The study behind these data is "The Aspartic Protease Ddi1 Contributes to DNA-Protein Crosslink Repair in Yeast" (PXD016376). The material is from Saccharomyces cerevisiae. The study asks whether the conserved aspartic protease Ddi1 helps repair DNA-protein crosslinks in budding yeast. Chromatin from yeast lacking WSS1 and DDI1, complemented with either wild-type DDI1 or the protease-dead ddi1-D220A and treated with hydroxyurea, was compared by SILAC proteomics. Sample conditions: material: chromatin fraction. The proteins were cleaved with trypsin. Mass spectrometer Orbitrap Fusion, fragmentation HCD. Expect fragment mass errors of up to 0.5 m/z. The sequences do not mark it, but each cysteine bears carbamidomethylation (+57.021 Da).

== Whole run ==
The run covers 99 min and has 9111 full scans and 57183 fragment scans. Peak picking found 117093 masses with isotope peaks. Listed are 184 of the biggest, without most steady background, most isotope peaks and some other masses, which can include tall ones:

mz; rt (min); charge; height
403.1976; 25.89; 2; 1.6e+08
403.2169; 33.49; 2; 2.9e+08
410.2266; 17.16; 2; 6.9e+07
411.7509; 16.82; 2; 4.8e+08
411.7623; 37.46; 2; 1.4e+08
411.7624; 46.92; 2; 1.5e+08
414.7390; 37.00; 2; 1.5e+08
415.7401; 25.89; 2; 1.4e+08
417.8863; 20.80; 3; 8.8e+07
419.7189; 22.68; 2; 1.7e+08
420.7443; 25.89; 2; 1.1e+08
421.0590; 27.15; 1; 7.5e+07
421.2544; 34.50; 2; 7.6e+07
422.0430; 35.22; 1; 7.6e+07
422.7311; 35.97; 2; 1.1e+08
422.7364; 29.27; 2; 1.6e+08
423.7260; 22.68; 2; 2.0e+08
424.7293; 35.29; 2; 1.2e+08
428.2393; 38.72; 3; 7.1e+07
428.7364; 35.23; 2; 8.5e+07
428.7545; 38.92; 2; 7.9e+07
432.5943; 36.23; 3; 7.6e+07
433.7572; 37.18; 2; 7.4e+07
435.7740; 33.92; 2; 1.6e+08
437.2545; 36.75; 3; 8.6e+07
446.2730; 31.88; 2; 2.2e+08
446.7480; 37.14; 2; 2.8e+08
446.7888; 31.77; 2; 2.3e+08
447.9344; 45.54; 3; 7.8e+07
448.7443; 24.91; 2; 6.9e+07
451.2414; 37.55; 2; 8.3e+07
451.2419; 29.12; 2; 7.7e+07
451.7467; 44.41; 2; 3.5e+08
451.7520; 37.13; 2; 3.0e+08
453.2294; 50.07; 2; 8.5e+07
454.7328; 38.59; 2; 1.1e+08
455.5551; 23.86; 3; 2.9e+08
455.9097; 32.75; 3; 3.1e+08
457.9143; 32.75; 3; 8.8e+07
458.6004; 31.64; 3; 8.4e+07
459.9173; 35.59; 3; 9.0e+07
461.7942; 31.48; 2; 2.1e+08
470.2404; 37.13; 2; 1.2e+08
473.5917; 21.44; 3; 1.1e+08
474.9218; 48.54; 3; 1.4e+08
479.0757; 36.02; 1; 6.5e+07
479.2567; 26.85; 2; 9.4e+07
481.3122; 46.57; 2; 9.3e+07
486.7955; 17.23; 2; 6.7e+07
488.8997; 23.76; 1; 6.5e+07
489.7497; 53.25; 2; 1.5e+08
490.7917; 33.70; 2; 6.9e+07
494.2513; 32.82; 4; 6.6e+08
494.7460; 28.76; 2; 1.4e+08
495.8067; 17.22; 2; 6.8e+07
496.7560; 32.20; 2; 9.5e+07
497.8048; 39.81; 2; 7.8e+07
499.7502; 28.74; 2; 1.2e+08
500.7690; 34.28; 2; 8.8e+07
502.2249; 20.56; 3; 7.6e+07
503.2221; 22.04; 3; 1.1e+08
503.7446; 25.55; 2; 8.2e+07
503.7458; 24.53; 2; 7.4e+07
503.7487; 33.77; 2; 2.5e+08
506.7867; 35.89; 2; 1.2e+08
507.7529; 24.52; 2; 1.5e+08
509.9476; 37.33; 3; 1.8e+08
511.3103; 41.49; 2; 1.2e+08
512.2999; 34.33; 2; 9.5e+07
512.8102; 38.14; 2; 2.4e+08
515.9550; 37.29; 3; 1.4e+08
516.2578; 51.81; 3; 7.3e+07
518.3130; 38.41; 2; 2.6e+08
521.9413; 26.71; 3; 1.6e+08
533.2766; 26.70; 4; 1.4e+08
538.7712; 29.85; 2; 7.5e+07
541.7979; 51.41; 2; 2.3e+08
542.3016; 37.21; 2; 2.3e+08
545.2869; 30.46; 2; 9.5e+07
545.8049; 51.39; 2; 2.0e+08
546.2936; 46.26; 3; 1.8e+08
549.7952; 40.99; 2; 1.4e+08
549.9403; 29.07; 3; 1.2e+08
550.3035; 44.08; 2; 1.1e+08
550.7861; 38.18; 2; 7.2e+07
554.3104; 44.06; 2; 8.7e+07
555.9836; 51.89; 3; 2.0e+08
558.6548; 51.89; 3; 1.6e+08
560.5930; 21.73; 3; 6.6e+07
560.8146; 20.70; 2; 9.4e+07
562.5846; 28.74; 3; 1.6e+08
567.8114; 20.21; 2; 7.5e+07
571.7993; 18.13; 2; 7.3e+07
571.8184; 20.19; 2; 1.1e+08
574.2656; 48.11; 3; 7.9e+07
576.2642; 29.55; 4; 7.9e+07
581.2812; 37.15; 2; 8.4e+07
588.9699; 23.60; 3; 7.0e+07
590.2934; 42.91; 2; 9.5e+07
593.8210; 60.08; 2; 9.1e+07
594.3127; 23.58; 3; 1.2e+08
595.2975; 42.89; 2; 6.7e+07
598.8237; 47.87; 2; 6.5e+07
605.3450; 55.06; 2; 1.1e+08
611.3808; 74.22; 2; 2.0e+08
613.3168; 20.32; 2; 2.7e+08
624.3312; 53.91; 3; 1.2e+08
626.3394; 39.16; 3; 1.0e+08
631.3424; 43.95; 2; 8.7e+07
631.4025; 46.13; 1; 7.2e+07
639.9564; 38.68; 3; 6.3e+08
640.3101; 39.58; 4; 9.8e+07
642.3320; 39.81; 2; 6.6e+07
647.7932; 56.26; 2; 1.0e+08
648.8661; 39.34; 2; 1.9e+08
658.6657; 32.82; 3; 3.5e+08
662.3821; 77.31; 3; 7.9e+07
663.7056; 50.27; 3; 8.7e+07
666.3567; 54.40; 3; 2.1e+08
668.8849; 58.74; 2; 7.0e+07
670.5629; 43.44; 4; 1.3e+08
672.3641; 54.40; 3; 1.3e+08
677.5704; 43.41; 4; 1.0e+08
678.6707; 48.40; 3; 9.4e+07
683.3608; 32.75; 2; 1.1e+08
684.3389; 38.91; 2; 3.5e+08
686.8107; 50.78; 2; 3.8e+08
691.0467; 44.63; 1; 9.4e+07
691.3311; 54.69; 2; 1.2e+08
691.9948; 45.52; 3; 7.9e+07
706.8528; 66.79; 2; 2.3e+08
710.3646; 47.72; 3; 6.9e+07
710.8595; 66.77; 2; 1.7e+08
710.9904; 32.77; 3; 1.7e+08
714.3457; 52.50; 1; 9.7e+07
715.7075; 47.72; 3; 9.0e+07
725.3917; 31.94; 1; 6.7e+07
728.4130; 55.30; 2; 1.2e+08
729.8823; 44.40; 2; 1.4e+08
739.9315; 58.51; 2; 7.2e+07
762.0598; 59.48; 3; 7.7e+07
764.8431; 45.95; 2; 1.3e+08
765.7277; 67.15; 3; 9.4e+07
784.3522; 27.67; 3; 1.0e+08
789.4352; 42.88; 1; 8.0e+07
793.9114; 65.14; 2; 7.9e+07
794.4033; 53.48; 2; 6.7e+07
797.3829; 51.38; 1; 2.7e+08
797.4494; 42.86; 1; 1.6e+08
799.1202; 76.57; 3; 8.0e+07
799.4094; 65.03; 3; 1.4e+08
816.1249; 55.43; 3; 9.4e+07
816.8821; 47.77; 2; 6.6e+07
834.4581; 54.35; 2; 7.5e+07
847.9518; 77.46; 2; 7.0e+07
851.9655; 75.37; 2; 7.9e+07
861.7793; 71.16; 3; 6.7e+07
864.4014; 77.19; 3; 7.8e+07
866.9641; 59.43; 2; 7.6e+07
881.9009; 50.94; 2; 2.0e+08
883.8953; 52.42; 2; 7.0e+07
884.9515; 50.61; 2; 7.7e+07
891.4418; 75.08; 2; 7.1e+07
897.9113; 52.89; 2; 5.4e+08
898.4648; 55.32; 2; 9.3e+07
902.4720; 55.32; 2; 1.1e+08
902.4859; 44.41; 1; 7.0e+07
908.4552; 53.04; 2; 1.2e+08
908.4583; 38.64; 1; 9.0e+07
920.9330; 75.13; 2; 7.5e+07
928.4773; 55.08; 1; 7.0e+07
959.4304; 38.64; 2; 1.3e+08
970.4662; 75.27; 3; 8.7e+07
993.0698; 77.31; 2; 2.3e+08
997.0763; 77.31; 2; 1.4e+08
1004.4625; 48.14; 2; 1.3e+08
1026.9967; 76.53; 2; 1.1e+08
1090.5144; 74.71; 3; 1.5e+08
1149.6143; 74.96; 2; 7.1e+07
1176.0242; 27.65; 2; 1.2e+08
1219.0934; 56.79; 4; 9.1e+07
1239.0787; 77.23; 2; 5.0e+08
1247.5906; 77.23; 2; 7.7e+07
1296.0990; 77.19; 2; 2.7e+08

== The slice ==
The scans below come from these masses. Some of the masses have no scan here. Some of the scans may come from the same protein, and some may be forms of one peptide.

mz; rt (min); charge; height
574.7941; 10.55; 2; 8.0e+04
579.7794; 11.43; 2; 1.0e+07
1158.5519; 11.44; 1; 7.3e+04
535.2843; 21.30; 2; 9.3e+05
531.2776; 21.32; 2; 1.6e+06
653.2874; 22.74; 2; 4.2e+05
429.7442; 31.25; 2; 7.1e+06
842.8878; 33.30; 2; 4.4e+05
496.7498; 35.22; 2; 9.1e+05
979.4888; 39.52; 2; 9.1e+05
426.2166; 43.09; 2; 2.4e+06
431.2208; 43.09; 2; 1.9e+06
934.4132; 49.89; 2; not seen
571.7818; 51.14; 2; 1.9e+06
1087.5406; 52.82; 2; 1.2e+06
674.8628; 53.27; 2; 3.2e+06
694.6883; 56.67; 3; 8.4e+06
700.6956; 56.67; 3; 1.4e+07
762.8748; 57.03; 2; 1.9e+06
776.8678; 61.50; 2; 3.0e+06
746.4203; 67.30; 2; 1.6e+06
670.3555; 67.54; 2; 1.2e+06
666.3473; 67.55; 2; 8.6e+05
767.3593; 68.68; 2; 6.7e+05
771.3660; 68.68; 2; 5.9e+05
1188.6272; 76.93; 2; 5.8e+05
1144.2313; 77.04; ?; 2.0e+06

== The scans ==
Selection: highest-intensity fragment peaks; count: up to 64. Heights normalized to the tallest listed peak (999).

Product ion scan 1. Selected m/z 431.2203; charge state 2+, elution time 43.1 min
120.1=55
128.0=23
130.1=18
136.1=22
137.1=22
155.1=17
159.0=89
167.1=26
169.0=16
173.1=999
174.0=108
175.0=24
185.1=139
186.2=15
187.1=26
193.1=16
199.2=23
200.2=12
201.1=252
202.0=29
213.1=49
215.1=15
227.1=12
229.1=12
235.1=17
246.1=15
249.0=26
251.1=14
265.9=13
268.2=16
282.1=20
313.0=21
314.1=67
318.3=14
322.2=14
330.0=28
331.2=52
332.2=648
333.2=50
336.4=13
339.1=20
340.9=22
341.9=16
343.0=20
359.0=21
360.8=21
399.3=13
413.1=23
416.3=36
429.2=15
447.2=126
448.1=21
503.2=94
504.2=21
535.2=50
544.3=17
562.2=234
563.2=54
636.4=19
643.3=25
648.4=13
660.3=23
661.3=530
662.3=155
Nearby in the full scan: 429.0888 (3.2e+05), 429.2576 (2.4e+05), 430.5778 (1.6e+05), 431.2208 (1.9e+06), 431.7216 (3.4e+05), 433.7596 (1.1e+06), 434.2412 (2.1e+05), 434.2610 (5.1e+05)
Peak labels:
- 173.1: a2
- 332.2: y2
- 661.3: y5
- 201.1: b2
- 562.2: y4
- 662.3: y5 13C
- 185.1: y1
- 447.2: y3
- 314.1: y2-H2O
- 120.1: immonium F
- 563.2: y4 13C
- 331.2: y5++
- 167.1: y1-H2O
- 643.3: y5-H2O
- 448.1: y3 13C
Possible identities:
1. SLVDDFR[Label:13C(6)15N(4)], secure

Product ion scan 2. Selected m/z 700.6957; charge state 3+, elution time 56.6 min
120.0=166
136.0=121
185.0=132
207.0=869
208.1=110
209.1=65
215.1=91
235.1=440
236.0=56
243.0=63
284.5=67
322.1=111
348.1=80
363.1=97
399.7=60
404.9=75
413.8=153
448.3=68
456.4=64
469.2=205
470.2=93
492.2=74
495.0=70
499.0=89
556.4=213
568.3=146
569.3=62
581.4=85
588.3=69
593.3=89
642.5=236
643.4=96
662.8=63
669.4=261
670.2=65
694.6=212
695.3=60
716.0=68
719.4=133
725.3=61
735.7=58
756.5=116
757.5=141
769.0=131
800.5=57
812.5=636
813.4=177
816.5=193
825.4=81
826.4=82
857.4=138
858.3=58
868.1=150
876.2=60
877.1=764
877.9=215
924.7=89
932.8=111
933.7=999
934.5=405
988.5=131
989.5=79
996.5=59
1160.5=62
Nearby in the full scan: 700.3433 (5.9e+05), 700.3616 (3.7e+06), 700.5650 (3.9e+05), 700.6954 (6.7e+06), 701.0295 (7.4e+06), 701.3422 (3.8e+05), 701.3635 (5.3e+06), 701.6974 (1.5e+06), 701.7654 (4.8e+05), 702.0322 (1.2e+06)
Peak labels:
- 933.7: y16++
- 207.0: a2
- 877.1: y15++
- 812.5: y14++
- 235.1: b2
- 120.0: immonium F
- 868.1: y15-H2O++
- 857.4: y7
- 719.4: y12++
- 769.0: y13++
- 136.0: immonium Y
- 756.5: y6
- 363.1: y3
- 593.3: y5
- 348.1: b3
- 492.2: y4
- 662.8: y11++
- 858.3: y7 13C
Possible identities:
1. SFLESVIR[Label:13C(6)15N(4)]DSVTYTEHAK[Label:13C(6)15N(2)], secure

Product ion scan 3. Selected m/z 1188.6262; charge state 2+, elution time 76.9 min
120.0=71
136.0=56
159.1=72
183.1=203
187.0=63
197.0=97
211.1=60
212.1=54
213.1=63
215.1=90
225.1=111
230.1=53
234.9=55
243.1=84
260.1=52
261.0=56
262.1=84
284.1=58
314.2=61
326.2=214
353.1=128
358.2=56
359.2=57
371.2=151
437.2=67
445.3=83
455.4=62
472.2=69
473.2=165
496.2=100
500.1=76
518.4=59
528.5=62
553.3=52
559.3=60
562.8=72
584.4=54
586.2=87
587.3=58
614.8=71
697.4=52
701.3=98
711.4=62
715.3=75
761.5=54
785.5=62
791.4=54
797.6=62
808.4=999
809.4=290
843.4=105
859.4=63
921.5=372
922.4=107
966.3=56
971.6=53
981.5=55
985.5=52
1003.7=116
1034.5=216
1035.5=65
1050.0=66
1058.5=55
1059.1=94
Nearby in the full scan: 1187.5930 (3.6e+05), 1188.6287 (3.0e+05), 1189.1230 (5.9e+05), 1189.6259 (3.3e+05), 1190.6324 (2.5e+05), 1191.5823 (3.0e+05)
Peak labels:
- 808.4: y7
- 921.5: y8
- 809.4: y7 13C
- 1034.5: y9
- 371.2: b3
- 353.1: b3-H2O
- 1003.7: y18++
- 225.1: b2-H2O
- 922.4: y8 13C
- 843.4: b7
- 496.2: y4
- 215.1: a2
- 243.1: b2
- 262.1: y2
- 120.0: immonium F
- 1035.5: y9 13C
- 791.4: y7-NH3
- 553.3: a5
Possible identities:
1. ELQPIDFLDTGLLLPNTSFSR, probable

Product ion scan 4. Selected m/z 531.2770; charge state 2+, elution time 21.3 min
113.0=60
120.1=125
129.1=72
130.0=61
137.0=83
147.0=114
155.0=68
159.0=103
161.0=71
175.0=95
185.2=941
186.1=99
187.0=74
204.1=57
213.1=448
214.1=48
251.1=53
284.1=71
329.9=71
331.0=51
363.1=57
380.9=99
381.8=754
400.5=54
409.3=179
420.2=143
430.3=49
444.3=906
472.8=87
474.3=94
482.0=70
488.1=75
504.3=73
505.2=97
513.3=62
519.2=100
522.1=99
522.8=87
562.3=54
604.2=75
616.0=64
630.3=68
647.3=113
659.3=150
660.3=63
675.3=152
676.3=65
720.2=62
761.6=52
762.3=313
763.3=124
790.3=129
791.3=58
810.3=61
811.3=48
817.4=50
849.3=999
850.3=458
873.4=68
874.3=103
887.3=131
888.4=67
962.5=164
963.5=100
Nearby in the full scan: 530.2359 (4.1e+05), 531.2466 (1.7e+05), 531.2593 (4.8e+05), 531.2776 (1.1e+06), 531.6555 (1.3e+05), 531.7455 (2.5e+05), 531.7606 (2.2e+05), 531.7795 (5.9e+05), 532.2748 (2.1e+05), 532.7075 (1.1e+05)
Peak labels:
- 849.3: y8
- 185.2: a2
- 381.8: y7++
- 850.3: y8 13C
- 213.1: b2
- 762.3: y7
- 962.5: y9
- 420.2: y4
- 763.3: y7 13C
- 147.0: y1
- 647.3: y6
- 963.5: y9 13C
- 519.2: y5
- 522.1: precursor-H2O++
- 472.8: y9-H2O++
- 129.1: y1-H2O
- 630.3: y6-NH3
- 363.1: y3
Possible identities:
1. VLSDQVGSEK, secure

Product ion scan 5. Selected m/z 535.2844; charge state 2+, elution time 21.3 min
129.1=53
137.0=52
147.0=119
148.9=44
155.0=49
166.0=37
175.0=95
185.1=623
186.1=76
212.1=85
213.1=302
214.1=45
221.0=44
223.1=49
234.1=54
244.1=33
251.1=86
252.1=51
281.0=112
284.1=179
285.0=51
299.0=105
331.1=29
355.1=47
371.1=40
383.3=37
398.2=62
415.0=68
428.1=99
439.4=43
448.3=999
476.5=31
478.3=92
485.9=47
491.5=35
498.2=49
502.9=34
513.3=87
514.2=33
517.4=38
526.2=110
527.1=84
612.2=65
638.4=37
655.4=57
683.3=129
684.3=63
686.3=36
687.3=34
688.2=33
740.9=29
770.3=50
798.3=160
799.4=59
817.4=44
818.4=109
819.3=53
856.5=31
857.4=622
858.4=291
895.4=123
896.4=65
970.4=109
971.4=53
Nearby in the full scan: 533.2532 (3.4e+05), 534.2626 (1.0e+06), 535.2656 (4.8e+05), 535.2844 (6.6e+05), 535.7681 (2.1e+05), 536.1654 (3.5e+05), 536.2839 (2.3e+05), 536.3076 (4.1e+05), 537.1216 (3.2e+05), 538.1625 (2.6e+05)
Compared with scan 4, the neutral mass is about 8.01 Da heavier. The peaks in common include scan 4's b2. Shifted by that mass: that scan's y1 to 155.0, y3 to 371.1, y4 to 428.1, y6 to 655.4, y7 to 770.3.
Peak labels:
- 185.1: a2
- 857.4: y8
- 213.1: b2
- 858.4: y8 13C
- 284.1: y2
- 970.4: y9
- 428.1: y4
- 655.4: y6
- 971.4: y9 13C
- 137.0: y1-H2O
- 770.3: y7
- 155.0: y1
- 371.1: y3
Possible identities:
1. VLSDQVGSEK[Label:13C(6)15N(2)], secure

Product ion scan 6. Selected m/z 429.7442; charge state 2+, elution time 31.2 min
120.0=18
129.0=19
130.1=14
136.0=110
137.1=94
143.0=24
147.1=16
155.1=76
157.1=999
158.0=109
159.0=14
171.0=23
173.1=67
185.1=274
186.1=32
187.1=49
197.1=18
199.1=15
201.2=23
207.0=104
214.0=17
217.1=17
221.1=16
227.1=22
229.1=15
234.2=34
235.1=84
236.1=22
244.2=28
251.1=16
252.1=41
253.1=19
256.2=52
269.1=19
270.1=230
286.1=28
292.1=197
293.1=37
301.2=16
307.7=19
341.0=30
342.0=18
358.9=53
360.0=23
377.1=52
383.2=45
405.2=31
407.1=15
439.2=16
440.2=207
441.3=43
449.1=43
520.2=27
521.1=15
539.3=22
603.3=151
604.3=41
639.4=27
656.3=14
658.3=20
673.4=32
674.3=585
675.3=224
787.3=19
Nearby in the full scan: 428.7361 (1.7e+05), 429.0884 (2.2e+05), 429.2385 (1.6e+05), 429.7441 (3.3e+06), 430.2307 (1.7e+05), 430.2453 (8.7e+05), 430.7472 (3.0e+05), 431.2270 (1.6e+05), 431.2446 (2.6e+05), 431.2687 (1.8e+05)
Peak labels:
- 157.1: a2
- 674.3: y5
- 185.1: b2
- 270.1: y2
- 675.3: y5 13C
- 136.0: immonium Y
- 155.1: y1
- 256.2: y4++
- 383.2: y3
- 252.1: y2-H2O
Possible identities:
1. LAYQLDK[Label:13C(6)15N(2)], secure

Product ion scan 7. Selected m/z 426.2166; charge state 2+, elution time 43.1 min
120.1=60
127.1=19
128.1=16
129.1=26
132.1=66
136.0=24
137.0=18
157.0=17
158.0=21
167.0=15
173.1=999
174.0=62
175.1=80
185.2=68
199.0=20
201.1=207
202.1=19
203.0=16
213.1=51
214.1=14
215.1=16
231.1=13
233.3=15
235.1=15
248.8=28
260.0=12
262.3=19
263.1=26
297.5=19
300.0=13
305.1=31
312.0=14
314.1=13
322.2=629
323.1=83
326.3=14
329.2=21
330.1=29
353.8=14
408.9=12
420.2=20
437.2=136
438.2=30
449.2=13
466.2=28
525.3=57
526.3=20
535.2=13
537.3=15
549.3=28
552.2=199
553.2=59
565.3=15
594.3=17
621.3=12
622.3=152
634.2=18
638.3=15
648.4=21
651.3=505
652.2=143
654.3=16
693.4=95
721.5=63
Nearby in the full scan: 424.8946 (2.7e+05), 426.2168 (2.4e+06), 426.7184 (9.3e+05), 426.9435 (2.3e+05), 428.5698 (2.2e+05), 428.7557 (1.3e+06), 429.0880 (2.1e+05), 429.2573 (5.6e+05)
Compared with scan 1, the neutral mass is about 10.01 Da lighter. The peaks in common include that scan's b2. Moved by the same mass: scan 1's y1 to 175.1, y2 to 322.2, y3 to 437.2, y4 to 552.2, y5 to 651.3.
Peak labels:
- 173.1: a2
- 322.2: y2
- 651.3: y5
- 201.1: b2
- 552.2: y4
- 652.2: y5 13C
- 437.2: y3
- 175.1: y1
- 120.1: immonium F
- 553.2: y4 13C
- 305.1: y2-NH3
- 438.2: y3 13C
- 158.0: y1-NH3
- 420.2: y3-NH3
Possible identities:
1. SLVDDFR, probable

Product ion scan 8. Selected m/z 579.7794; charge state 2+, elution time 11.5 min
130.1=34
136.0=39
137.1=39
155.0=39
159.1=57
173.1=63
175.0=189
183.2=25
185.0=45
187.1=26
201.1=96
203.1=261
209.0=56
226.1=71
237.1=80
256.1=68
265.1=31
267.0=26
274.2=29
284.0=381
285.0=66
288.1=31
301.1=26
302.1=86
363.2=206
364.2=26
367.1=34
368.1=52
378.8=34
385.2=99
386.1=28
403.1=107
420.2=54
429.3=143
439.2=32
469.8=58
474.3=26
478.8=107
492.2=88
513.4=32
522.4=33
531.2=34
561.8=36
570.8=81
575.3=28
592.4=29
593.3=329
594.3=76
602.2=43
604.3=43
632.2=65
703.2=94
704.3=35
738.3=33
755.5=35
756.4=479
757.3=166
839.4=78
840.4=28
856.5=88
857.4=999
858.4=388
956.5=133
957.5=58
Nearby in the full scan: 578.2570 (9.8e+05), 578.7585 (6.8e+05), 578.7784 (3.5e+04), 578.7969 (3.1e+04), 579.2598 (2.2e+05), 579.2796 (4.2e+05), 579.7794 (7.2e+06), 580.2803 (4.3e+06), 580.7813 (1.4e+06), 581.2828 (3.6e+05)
Against scan 2, the neutral mass is about 941.52 Da lighter. Recurring here: scan 2's y3, y4, y5, y6 and y7.
Peak labels:
- 857.4: y7
- 756.4: y6
- 858.4: y7 13C
- 284.0: b3-H2O
- 593.3: y5
- 203.1: b2
- 363.2: y3
- 175.0: a2
- 757.3: y6 13C
- 429.3: y7++
- 956.5: y8
- 478.8: y8++
- 403.1: b4
- 385.2: b4-H2O
- 492.2: y4
- 302.1: b3
- 570.8: precursor-H2O++
- 839.4: y7-H2O
- 594.3: y5 13C
- 226.1: y2
- 957.5: y8 13C
- 209.0: y2-NH3
- 185.0: b2-H2O
- 155.0: y1
- 137.1: y1-H2O
- 136.0: immonium Y
- 378.8: y6++
- 738.3: y6-H2O
- 274.2: a3
- 386.1: b4-H2O 13C
- 575.3: y5-H2O
- 364.2: y3 13C
- 474.3: y4-H2O
Possible identities:
1. DSVTYTEHAK[Label:13C(6)15N(2)], secure

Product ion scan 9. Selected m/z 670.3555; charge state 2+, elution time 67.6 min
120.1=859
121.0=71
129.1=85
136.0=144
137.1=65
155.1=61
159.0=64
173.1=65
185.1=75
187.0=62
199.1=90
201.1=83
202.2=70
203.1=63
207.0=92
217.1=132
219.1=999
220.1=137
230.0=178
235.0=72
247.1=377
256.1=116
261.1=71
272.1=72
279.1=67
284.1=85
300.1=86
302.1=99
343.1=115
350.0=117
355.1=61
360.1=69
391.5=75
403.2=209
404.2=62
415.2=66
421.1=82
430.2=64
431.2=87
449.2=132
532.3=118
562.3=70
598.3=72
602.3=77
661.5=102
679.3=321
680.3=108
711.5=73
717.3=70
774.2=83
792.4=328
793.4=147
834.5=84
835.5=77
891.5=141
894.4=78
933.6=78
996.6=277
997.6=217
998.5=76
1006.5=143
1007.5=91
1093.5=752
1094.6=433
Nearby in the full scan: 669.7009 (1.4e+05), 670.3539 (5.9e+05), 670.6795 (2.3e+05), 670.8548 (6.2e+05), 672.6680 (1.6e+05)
Peak labels:
- 219.1: a2
- 120.1: immonium F
- 1093.5: y9
- 1094.6: y9 13C
- 247.1: b2
- 792.4: y6
- 679.3: y5
- 403.2: y3
- 793.4: y6 13C
- 1006.5: y8
- 891.5: y7
- 449.2: b4
- 532.3: y4
- 256.1: y2
- 680.3: y5 13C
- 1007.5: y8 13C
- 431.2: b4-H2O
- 421.1: a4
- 404.2: y3 13C
- 155.1: y1
Possible identities:
1. VFSDVLFEFTK[Label:13C(6)15N(2)], secure

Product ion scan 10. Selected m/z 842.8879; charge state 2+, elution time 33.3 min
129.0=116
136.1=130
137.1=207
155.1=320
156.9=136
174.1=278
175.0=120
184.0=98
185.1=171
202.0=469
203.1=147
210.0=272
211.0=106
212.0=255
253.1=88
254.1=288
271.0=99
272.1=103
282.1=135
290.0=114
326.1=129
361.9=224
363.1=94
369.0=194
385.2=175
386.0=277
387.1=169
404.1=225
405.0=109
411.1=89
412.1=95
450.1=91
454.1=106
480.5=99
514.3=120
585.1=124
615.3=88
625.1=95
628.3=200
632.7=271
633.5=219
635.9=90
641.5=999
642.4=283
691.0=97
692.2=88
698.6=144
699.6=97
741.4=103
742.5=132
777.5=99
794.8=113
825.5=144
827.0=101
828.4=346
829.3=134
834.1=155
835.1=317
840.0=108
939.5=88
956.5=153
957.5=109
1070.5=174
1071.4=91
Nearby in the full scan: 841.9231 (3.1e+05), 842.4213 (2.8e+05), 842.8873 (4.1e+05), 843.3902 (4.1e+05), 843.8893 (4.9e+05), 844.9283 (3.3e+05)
Peak labels:
- 641.5: y11++
- 202.0: b2
- 828.4: y7
- 155.1: y1
- 254.1: y2
- 174.1: a2
- 386.0: b4-H2O
- 404.1: b4
- 628.3: y5
- 385.2: y3
- 1070.5: y9
- 834.1: precursor-H2O++
- 956.5: y8
- 829.3: y7 13C
- 742.5: y13++
- 514.3: y4
- 957.5: y8 13C
- 272.1: b3-NH3
- 741.4: y6
- 271.0: b3-H2O
- 184.0: b2-H2O
- 1071.4: y9 13C
- 939.5: y8-NH3
- 615.3: b6
Possible identities:
1. NSSDPNNQSLNEMVK[Label:13C(6)15N(2)], secure

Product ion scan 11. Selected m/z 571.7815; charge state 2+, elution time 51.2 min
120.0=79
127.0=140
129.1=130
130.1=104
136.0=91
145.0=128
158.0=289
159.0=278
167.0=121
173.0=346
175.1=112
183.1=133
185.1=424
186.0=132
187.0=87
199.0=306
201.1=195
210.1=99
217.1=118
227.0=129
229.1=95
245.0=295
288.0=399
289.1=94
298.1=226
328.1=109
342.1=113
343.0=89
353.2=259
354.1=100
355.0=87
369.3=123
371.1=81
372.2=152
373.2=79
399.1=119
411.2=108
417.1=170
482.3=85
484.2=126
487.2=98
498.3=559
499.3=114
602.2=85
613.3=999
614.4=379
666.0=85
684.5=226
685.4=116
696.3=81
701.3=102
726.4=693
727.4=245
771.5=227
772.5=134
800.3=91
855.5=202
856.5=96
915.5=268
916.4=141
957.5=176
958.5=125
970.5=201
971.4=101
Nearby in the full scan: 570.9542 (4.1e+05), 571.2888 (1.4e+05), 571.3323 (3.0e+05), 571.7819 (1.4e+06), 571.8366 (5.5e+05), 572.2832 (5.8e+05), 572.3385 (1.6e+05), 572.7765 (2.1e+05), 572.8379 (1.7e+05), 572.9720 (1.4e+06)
Peak labels:
- 613.3: y5
- 726.4: y6
- 498.3: y4
- 185.1: y1
- 288.0: b3
- 614.4: y5 13C
- 173.0: b2
- 727.4: y6 13C
- 298.1: y2
- 855.5: y7
- 970.5: y8
- 417.1: b4
- 145.0: a2
- 399.1: b4-H2O
- 499.3: y4 13C
- 411.2: y3
- 971.4: y8 13C
- 856.5: y7 13C
Possible identities:
1. GDDELDSLIR[Label:13C(6)15N(4)], secure

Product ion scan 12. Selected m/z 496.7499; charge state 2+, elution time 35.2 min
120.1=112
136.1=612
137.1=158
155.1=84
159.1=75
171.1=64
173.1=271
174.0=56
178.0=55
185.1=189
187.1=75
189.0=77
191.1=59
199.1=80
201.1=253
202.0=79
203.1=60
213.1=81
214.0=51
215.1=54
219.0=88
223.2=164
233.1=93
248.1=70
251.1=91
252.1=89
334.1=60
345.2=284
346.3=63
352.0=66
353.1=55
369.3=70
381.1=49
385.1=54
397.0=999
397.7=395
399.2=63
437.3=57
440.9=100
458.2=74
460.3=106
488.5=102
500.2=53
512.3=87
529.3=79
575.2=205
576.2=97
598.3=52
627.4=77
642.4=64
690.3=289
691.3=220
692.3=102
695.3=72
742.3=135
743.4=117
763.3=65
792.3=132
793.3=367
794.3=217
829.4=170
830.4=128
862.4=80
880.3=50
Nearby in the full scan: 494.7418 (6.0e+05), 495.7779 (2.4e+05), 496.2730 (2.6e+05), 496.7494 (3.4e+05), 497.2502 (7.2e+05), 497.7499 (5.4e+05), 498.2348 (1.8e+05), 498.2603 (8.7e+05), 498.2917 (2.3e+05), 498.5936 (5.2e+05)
Peak labels:
- 185.1: y1
- 829.4: y7
- 223.2: a2
- 742.3: y6
- 233.1: b2-H2O
- 251.1: b2
- 512.3: y4
- 627.4: y5
- 399.2: y3
- 381.1: y3-H2O
Possible identities:
1. YSDDILTR[Label:13C(6)15N(4)], secure

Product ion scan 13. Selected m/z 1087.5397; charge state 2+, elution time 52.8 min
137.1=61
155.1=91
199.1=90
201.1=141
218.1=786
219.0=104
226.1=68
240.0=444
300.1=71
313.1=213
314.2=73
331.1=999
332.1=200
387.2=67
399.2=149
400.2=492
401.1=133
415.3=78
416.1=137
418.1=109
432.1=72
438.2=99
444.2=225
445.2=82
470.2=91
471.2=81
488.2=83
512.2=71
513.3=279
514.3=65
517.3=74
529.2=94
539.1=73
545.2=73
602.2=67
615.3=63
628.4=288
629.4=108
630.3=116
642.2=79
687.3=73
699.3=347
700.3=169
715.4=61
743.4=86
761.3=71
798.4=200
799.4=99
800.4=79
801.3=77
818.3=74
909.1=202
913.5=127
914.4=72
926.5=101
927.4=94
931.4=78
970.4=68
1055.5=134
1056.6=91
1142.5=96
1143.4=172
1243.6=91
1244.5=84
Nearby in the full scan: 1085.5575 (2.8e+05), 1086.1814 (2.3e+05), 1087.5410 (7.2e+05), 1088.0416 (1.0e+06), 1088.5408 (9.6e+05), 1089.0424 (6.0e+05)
Peak labels:
- 331.1: b3
- 218.1: b2
- 400.2: y4
- 699.3: y7
- 628.4: y6
- 513.3: y5
- 444.2: b4
- 313.1: y3 or b3-H2O
- 798.4: y8
- 700.3: y7 13C
- 416.1: a4
- 1055.5: y10
- 401.1: y4 13C
- 913.5: b9-H2O or y18-H2O++
- 629.4: y6 13C
- 926.5: y9
- 799.4: y8 13C
- 1142.5: y11
- 155.1: y1
- 1056.6: y10 13C
- 1243.6: y12
- 743.4: b7-H2O
- 1244.5: y12 13C
- 445.2: b4 13C
- 642.2: b6-H2O
- 931.4: b9
- 818.3: b8
- 761.3: b7
- 226.1: y2
- 514.3: y5 13C
- 137.1: y1-H2O
Possible identities:
1. GCIISETGITSEQVADISSAK[Label:13C(6)15N(2)], secure

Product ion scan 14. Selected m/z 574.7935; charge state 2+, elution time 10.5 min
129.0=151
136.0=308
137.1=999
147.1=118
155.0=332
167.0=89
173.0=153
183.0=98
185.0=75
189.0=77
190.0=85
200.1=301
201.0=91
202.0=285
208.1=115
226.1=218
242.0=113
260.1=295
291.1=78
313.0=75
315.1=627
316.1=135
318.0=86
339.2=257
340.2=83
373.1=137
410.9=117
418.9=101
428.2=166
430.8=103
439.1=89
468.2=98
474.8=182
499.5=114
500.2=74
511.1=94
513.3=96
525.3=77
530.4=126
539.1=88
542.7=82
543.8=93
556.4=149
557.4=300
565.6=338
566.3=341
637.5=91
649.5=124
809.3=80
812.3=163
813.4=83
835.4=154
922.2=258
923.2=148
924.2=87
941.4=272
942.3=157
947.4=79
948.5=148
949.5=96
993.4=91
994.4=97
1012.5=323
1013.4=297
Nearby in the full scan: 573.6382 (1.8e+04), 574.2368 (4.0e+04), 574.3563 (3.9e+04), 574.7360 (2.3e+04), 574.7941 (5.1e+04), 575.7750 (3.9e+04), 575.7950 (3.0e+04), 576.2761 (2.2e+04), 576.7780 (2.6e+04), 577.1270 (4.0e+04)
Peak labels:
- 137.1: y1-H2O
- 565.6: precursor-H2O++
- 155.0: y1
- 1012.5: y8
- 136.0: immonium Y
- 941.4: y7
- 812.3: y6
- 942.3: y7 13C
- 208.1: b2
- 994.4: b8
- 318.0: y2
- 190.0: b2-H2O
- 500.2: b4
Possible identities:
1. K[Label:13C(6)15N(2)]AEYTETYK[Label:13C(6)15N(2)], secure

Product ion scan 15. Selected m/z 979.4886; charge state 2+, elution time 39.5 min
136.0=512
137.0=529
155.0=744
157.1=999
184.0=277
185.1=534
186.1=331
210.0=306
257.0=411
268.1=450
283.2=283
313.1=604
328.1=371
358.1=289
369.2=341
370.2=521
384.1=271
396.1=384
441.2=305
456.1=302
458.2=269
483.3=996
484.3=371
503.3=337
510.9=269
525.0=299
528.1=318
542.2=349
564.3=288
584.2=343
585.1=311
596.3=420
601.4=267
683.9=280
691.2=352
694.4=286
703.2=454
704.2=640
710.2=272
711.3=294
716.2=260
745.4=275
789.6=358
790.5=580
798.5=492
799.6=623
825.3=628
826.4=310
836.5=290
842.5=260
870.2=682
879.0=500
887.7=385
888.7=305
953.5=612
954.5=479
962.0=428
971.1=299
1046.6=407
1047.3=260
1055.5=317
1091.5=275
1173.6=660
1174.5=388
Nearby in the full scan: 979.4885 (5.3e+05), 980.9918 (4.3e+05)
Peak labels:
- 157.1: a2
- 483.3: y4
- 155.0: y1
- 1173.6: y10
- 825.3: y7
- 953.5: y8
- 313.1: b3
- 185.1: b2
- 370.2: b4
- 136.0: immonium Y
- 268.1: y2
- 596.3: y5
- 1174.5: y10 13C
- 484.3: y4 13C
- 542.2: b6
- 369.2: y3
- 826.4: y7 13C
- 441.2: b5
- 711.3: y6
- 842.5: b9
Possible identities:
1. ALQGATNEGYQNDINTIK[Label:13C(6)15N(2)], secure

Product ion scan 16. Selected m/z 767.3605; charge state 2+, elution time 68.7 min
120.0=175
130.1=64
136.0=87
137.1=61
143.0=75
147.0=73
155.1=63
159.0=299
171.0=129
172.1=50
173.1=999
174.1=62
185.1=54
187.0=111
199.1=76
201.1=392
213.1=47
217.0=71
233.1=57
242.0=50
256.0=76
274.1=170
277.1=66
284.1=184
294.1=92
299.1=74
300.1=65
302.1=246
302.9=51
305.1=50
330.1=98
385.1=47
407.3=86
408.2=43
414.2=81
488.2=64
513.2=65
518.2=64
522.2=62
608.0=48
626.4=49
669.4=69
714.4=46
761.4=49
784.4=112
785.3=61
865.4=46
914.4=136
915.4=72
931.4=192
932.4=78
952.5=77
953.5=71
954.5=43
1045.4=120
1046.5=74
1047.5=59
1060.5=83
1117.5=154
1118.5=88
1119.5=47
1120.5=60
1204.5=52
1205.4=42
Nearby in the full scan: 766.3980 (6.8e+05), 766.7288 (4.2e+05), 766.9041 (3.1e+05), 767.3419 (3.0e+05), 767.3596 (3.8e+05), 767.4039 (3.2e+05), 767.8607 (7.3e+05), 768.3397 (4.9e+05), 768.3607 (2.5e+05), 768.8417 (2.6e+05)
Peak labels:
- 173.1: a2
- 201.1: b2
- 302.1: a3
- 931.4: y7
- 120.0: immonium F
- 1117.5: y9
- 914.4: y7-NH3
- 784.4: y6
- 330.1: b3
- 294.1: y2
- 1118.5: y9 13C
- 407.3: y3
- 1060.5: y8
- 932.4: y7 13C
- 147.0: y1
- 915.4: y7-NH3 13C
- 669.4: y5
- 277.1: y2-NH3
- 130.1: y1-NH3
- 522.2: y4
- 785.3: y6 13C
- 1204.5: y10
- 865.4: b8
- 1205.4: y10 13C
Possible identities:
1. SIESGEFDFDLFK, secure

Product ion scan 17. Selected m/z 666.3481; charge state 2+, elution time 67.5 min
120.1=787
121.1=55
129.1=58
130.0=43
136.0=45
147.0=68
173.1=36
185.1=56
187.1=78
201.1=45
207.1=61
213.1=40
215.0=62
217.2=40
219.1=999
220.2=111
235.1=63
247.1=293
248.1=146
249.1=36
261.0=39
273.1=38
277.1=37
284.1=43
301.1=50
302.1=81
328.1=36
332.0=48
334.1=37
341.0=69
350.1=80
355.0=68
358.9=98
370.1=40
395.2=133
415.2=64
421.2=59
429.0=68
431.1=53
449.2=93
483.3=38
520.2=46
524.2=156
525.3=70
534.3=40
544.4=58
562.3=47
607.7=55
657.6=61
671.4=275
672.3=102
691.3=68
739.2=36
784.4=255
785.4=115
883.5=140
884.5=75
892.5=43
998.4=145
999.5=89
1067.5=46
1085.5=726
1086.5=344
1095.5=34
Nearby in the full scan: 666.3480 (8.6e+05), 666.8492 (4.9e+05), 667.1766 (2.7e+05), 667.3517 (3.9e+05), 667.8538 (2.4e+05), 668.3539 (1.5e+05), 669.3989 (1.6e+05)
Compared with scan 9, the neutral mass is about 8.01 Da lighter. Shared peaks include that scan's b2 and b4. Shifted by that mass: scan 9's y1 to 147.0, y2 to 248.1, y3 to 395.2, y4 to 524.2, y5 to 671.4.
Peak labels:
- 219.1: a2
- 120.1: immonium F
- 1085.5: y9
- 1086.5: y9 13C
- 247.1: b2
- 671.4: y5
- 784.4: y6
- 524.2: y4
- 248.1: y2
- 998.4: y8
- 883.5: y7
- 395.2: y3
- 785.4: y6 13C
- 672.3: y5 13C
- 449.2: b4
- 999.5: y8 13C
- 884.5: y7 13C
- 525.3: y4 13C
- 147.0: y1
- 421.2: a4
- 129.1: y1-H2O
- 431.1: b4-H2O
- 520.2: a5
- 334.1: b3
Possible identities:
1. VFSDVLFEFTK, secure

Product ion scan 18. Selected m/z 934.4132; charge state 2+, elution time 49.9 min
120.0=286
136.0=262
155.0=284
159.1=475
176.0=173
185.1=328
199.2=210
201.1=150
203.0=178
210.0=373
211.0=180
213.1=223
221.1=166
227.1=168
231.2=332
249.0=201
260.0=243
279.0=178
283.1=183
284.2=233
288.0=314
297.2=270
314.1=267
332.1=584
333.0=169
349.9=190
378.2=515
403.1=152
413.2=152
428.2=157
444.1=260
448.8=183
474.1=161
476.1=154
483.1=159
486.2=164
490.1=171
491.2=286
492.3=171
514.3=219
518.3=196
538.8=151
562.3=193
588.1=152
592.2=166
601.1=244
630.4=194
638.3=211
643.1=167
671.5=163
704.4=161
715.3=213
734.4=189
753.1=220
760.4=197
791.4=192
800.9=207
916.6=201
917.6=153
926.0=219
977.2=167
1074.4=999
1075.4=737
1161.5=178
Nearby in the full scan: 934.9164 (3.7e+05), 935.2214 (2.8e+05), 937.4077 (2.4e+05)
Peak labels:
- 1074.4: y9
- 1075.4: y9 13C
- 332.1: b3-H2O
- 159.1: immonium W
- 231.2: b2-H2O
- 155.0: y1
- 284.2: y2
- 514.3: y4
- 715.3: y6
- 249.0: b2
- 518.3: b4-H2O
- 1161.5: y10
- 221.1: a2
- 413.2: y3
Possible identities:
1. FTTWNGSPFDNSTEEK[Label:13C(6)15N(2)], secure

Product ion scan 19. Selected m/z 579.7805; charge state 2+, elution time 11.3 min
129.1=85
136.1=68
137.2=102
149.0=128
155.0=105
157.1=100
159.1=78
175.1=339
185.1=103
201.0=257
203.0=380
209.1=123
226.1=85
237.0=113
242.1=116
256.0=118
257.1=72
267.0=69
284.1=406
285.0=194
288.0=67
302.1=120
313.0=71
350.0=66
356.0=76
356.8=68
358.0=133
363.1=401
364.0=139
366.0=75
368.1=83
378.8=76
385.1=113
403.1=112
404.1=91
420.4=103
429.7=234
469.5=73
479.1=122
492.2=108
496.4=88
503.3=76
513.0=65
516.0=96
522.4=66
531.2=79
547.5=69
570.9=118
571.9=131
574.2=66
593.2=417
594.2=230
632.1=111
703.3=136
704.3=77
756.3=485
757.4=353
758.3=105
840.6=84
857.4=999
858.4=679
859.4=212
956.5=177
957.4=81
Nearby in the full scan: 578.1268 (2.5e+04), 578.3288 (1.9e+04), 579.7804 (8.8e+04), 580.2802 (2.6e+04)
Same precursor as scan 8 and at about the same time. Recurring here: that scan's y2, y3, y4, y5, y6, y6++, y7 and y8.
Peak labels:
- 857.4: y7
- 858.4: y7 13C
- 756.3: y6
- 593.2: y5
- 284.1: b3-H2O
- 363.1: y3
- 203.0: b2
- 175.1: a2
- 956.5: y8
- 364.0: y3 13C
- 209.1: y2-NH3
- 302.1: b3
- 570.9: precursor-H2O++
- 385.1: b4-H2O
- 403.1: b4
- 492.2: y4
- 155.0: y1
- 185.1: b2-H2O
- 137.2: y1-H2O
- 226.1: y2
- 957.4: y8 13C
- 378.8: y6++
- 136.1: immonium Y
- 522.4: y9++
Possible identities:
1. DSVTYTEHAK[Label:13C(6)15N(2)], secure

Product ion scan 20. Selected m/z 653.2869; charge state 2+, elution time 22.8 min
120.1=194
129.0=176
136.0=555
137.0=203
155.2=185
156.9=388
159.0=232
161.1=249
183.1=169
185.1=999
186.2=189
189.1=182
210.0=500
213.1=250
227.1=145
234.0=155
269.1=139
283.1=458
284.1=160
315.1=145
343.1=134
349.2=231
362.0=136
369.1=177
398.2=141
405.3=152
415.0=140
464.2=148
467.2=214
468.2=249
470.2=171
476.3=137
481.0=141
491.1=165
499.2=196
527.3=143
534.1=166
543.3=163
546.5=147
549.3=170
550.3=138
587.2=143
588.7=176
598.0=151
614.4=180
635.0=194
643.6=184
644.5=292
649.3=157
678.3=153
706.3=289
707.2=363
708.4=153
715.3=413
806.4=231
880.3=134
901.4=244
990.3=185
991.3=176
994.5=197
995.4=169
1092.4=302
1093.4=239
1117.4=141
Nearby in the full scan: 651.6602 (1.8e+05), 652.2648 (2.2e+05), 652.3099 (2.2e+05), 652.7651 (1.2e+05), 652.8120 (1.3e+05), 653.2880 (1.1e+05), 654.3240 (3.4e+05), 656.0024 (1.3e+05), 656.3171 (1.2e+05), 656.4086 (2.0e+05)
Peak labels:
- 715.3: y6
- 644.5: precursor-H2O++
- 161.1: a2
- 901.4: y7
- 159.0: immonium W
- 155.2: y1
- 189.1: b2
- 678.3: b6
- 405.3: b4
- 527.3: y4
- 1117.4: y9
- 398.2: y3
Possible identities:
1. TSTDWSTENEK[Label:13C(6)15N(2)], secure

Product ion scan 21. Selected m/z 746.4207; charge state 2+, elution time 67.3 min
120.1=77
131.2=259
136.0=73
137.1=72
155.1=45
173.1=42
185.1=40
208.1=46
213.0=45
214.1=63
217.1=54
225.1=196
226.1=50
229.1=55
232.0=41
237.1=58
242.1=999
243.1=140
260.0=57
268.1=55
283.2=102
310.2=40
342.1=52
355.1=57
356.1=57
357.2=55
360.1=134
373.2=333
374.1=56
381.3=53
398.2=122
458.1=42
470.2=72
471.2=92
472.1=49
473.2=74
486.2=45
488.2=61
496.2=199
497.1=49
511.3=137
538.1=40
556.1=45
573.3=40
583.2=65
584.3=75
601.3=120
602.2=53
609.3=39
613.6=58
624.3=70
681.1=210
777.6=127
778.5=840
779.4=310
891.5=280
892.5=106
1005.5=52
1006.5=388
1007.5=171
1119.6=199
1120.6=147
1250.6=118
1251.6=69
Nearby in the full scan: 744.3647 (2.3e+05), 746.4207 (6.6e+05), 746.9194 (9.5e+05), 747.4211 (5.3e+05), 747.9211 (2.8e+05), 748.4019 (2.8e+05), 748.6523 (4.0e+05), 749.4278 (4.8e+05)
Peak labels:
- 242.1: b2
- 778.5: y8
- 1006.5: y10
- 373.2: b3
- 779.4: y8 13C
- 891.5: y9
- 1119.6: y11
- 225.1: b2-NH3
- 1007.5: y10 13C
- 1120.6: y11 13C
- 511.3: y5
- 398.2: y4
- 601.3: b5
- 1250.6: y12
- 892.5: y9 13C
- 283.2: y3
- 584.3: b5-NH3
- 624.3: y6
- 1251.6: y12 13C
- 583.2: b5-H2O
- 214.1: a2
- 356.1: b3-NH3
- 355.1: b3-H2O
- 374.1: b3 13C
- 602.2: b5 13C
- 226.1: y2
- 208.1: y2-H2O
- 486.2: b4
- 155.1: y1
- 573.3: a5
Possible identities:
1. IQMLDLPGIIDGAK[Label:13C(6)15N(2)], secure

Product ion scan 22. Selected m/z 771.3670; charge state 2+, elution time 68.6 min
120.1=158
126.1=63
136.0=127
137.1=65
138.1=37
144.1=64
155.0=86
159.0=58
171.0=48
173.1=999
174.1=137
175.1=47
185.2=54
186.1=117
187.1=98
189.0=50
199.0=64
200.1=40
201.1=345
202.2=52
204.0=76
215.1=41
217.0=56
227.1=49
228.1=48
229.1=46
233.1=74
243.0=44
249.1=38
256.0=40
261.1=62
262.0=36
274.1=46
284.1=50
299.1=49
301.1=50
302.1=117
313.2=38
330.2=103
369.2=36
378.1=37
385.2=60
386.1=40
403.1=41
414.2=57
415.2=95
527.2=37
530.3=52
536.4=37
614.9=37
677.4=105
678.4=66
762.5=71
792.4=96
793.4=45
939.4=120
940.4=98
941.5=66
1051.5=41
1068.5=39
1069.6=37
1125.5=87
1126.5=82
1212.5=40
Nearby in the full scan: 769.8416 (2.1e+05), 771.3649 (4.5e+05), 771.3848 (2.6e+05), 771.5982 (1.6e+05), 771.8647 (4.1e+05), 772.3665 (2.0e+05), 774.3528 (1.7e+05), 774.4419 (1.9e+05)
Relative to scan 16, the neutral mass is about 8.01 Da heavier. The peaks in common include scan 16's b2 and b3. Moved by the same mass: scan 16's y1 to 155.0, y3 to 415.2, y4 to 530.3, y5 to 677.4, y6 to 792.4.
Peak labels:
- 173.1: a2
- 201.1: b2
- 120.1: immonium F
- 939.4: y7
- 302.1: y2 or a3
- 677.4: y5
- 330.2: b3
- 792.4: y6
- 415.2: y3
- 1125.5: y9
- 155.0: y1
- 530.3: y4
- 284.1: y2-H2O
- 793.4: y6 13C
- 1051.5: y8-NH3
- 1068.5: y8
Possible identities:
1. SIESGEFDFDLFK[Label:13C(6)15N(2)], secure

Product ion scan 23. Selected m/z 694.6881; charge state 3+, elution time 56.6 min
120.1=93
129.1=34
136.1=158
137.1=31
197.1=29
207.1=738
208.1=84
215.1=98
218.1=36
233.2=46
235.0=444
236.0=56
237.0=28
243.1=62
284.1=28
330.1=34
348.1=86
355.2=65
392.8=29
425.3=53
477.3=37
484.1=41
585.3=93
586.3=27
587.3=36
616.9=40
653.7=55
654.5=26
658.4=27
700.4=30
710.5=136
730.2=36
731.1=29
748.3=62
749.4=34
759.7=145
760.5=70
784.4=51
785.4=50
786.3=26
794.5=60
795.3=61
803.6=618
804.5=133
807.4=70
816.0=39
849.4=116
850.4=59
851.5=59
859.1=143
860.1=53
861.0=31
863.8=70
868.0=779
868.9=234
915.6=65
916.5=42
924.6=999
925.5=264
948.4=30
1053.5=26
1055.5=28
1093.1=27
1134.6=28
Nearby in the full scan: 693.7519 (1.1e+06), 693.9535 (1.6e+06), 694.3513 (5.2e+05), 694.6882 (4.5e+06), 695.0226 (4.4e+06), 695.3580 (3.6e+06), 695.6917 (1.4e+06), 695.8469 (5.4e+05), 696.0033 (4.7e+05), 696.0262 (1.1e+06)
Compared with scan 2, this peptide measures about 18.02 Da lighter. Shared peaks include that scan's b2 and b3. Shifted by that mass, divided by the ion's charge: scan 2's y11++ to 653.7, y12++ to 710.5, y13++ to 759.7, y14++ to 803.6, y15++ to 868.0.
Peak labels:
- 924.6: y16++
- 868.0: y15++
- 207.1: a2
- 803.6: y14++
- 235.0: b2
- 136.1: immonium Y
- 759.7: y13++
- 859.1: y15-H2O++
- 710.5: y12++
- 849.4: y7
- 120.1: immonium F
- 585.3: y5
- 348.1: b3
- 355.2: y3
- 748.3: y6
- 850.4: y7 13C
- 653.7: y11++
- 425.3: y7++
- 484.1: y4
- 477.3: b4
- 218.1: y2
- 129.1: y1-H2O
- 330.1: b3-H2O
- 948.4: y8
- 1134.6: b10
- 586.3: y5 13C
Possible identities:
1. SFLESVIRDSVTYTEHAK, secure

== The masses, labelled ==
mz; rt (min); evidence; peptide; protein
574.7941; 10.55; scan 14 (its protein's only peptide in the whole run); K[Label:13C(6)15N(2)]AEYTETYK[Label:13C(6)15N(2)]; IXR1 (rests on one peptide)
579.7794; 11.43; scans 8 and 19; DSVTYTEHAK[Label:13C(6)15N(2)]; HHF1
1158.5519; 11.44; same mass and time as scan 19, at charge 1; DSVTYTEHAK[Label:13C(6)15N(2)]; HHF1
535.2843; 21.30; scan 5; VLSDQVGSEK[Label:13C(6)15N(2)]; NUP192
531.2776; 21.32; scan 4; VLSDQVGSEK; NUP192
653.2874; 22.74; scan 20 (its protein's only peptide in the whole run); TSTDWSTENEK[Label:13C(6)15N(2)]; ZDS2 (rests on one peptide)
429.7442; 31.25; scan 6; LAYQLDK[Label:13C(6)15N(2)]; LCP5
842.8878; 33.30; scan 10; NSSDPNNQSLNEMVK[Label:13C(6)15N(2)]; NUP192
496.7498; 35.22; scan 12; YSDDILTR[Label:13C(6)15N(4)]; HIR2
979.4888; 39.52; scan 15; ALQGATNEGYQNDINTIK[Label:13C(6)15N(2)]; SRP72
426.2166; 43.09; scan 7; SLVDDFR; RBG1
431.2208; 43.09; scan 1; SLVDDFR[Label:13C(6)15N(4)]; RBG1
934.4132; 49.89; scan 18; FTTWNGSPFDNSTEEK[Label:13C(6)15N(2)]; NUP192
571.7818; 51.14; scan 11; GDDELDSLIR[Label:13C(6)15N(4)]; HTZ1
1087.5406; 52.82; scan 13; GCIISETGITSEQVADISSAK[Label:13C(6)15N(2)]; GDH1
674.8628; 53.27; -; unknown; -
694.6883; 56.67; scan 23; SFLESVIRDSVTYTEHAK; HHF1
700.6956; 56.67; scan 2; SFLESVIR[Label:13C(6)15N(4)]DSVTYTEHAK[Label:13C(6)15N(2)]; HHF1
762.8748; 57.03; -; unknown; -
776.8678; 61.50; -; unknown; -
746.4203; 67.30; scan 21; IQMLDLPGIIDGAK[Label:13C(6)15N(2)]; RBG1
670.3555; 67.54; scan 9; VFSDVLFEFTK[Label:13C(6)15N(2)]; NUP192
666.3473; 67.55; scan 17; VFSDVLFEFTK; NUP192
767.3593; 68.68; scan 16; SIESGEFDFDLFK; NUP192
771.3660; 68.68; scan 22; SIESGEFDFDLFK[Label:13C(6)15N(2)]; NUP192
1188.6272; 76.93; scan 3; ELQPIDFLDTGLLLPNTSFSR; HIR2
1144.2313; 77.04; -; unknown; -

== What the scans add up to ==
- Scans 1, 7 and 21: 2 peptides of Ribosome-interacting GTPase 1 (RBG1, P39729). These scans cover residues 114-127 and 330-336 of its 369 residues.
- Scans 2, 8, 19 and 23: 2 peptides of Histone H4 (HHF1, P02309). These scans cover residues 61-78 of its 103 residues.
- Scans 3 and 12: 2 peptides of Protein HIR2 (HIR2, P32480). These scans cover residues 474-494 and 640-647 of its 875 residues.
- Scans 4, 5, 9, 10, 16, 17, 18 and 22: 5 peptides of Nucleoporin NUP192 (NUP192, P47054). These scans cover residues 14-26, 634-644, 1119-1134, 1416-1425 and 1654-1668 of its 1683 residues.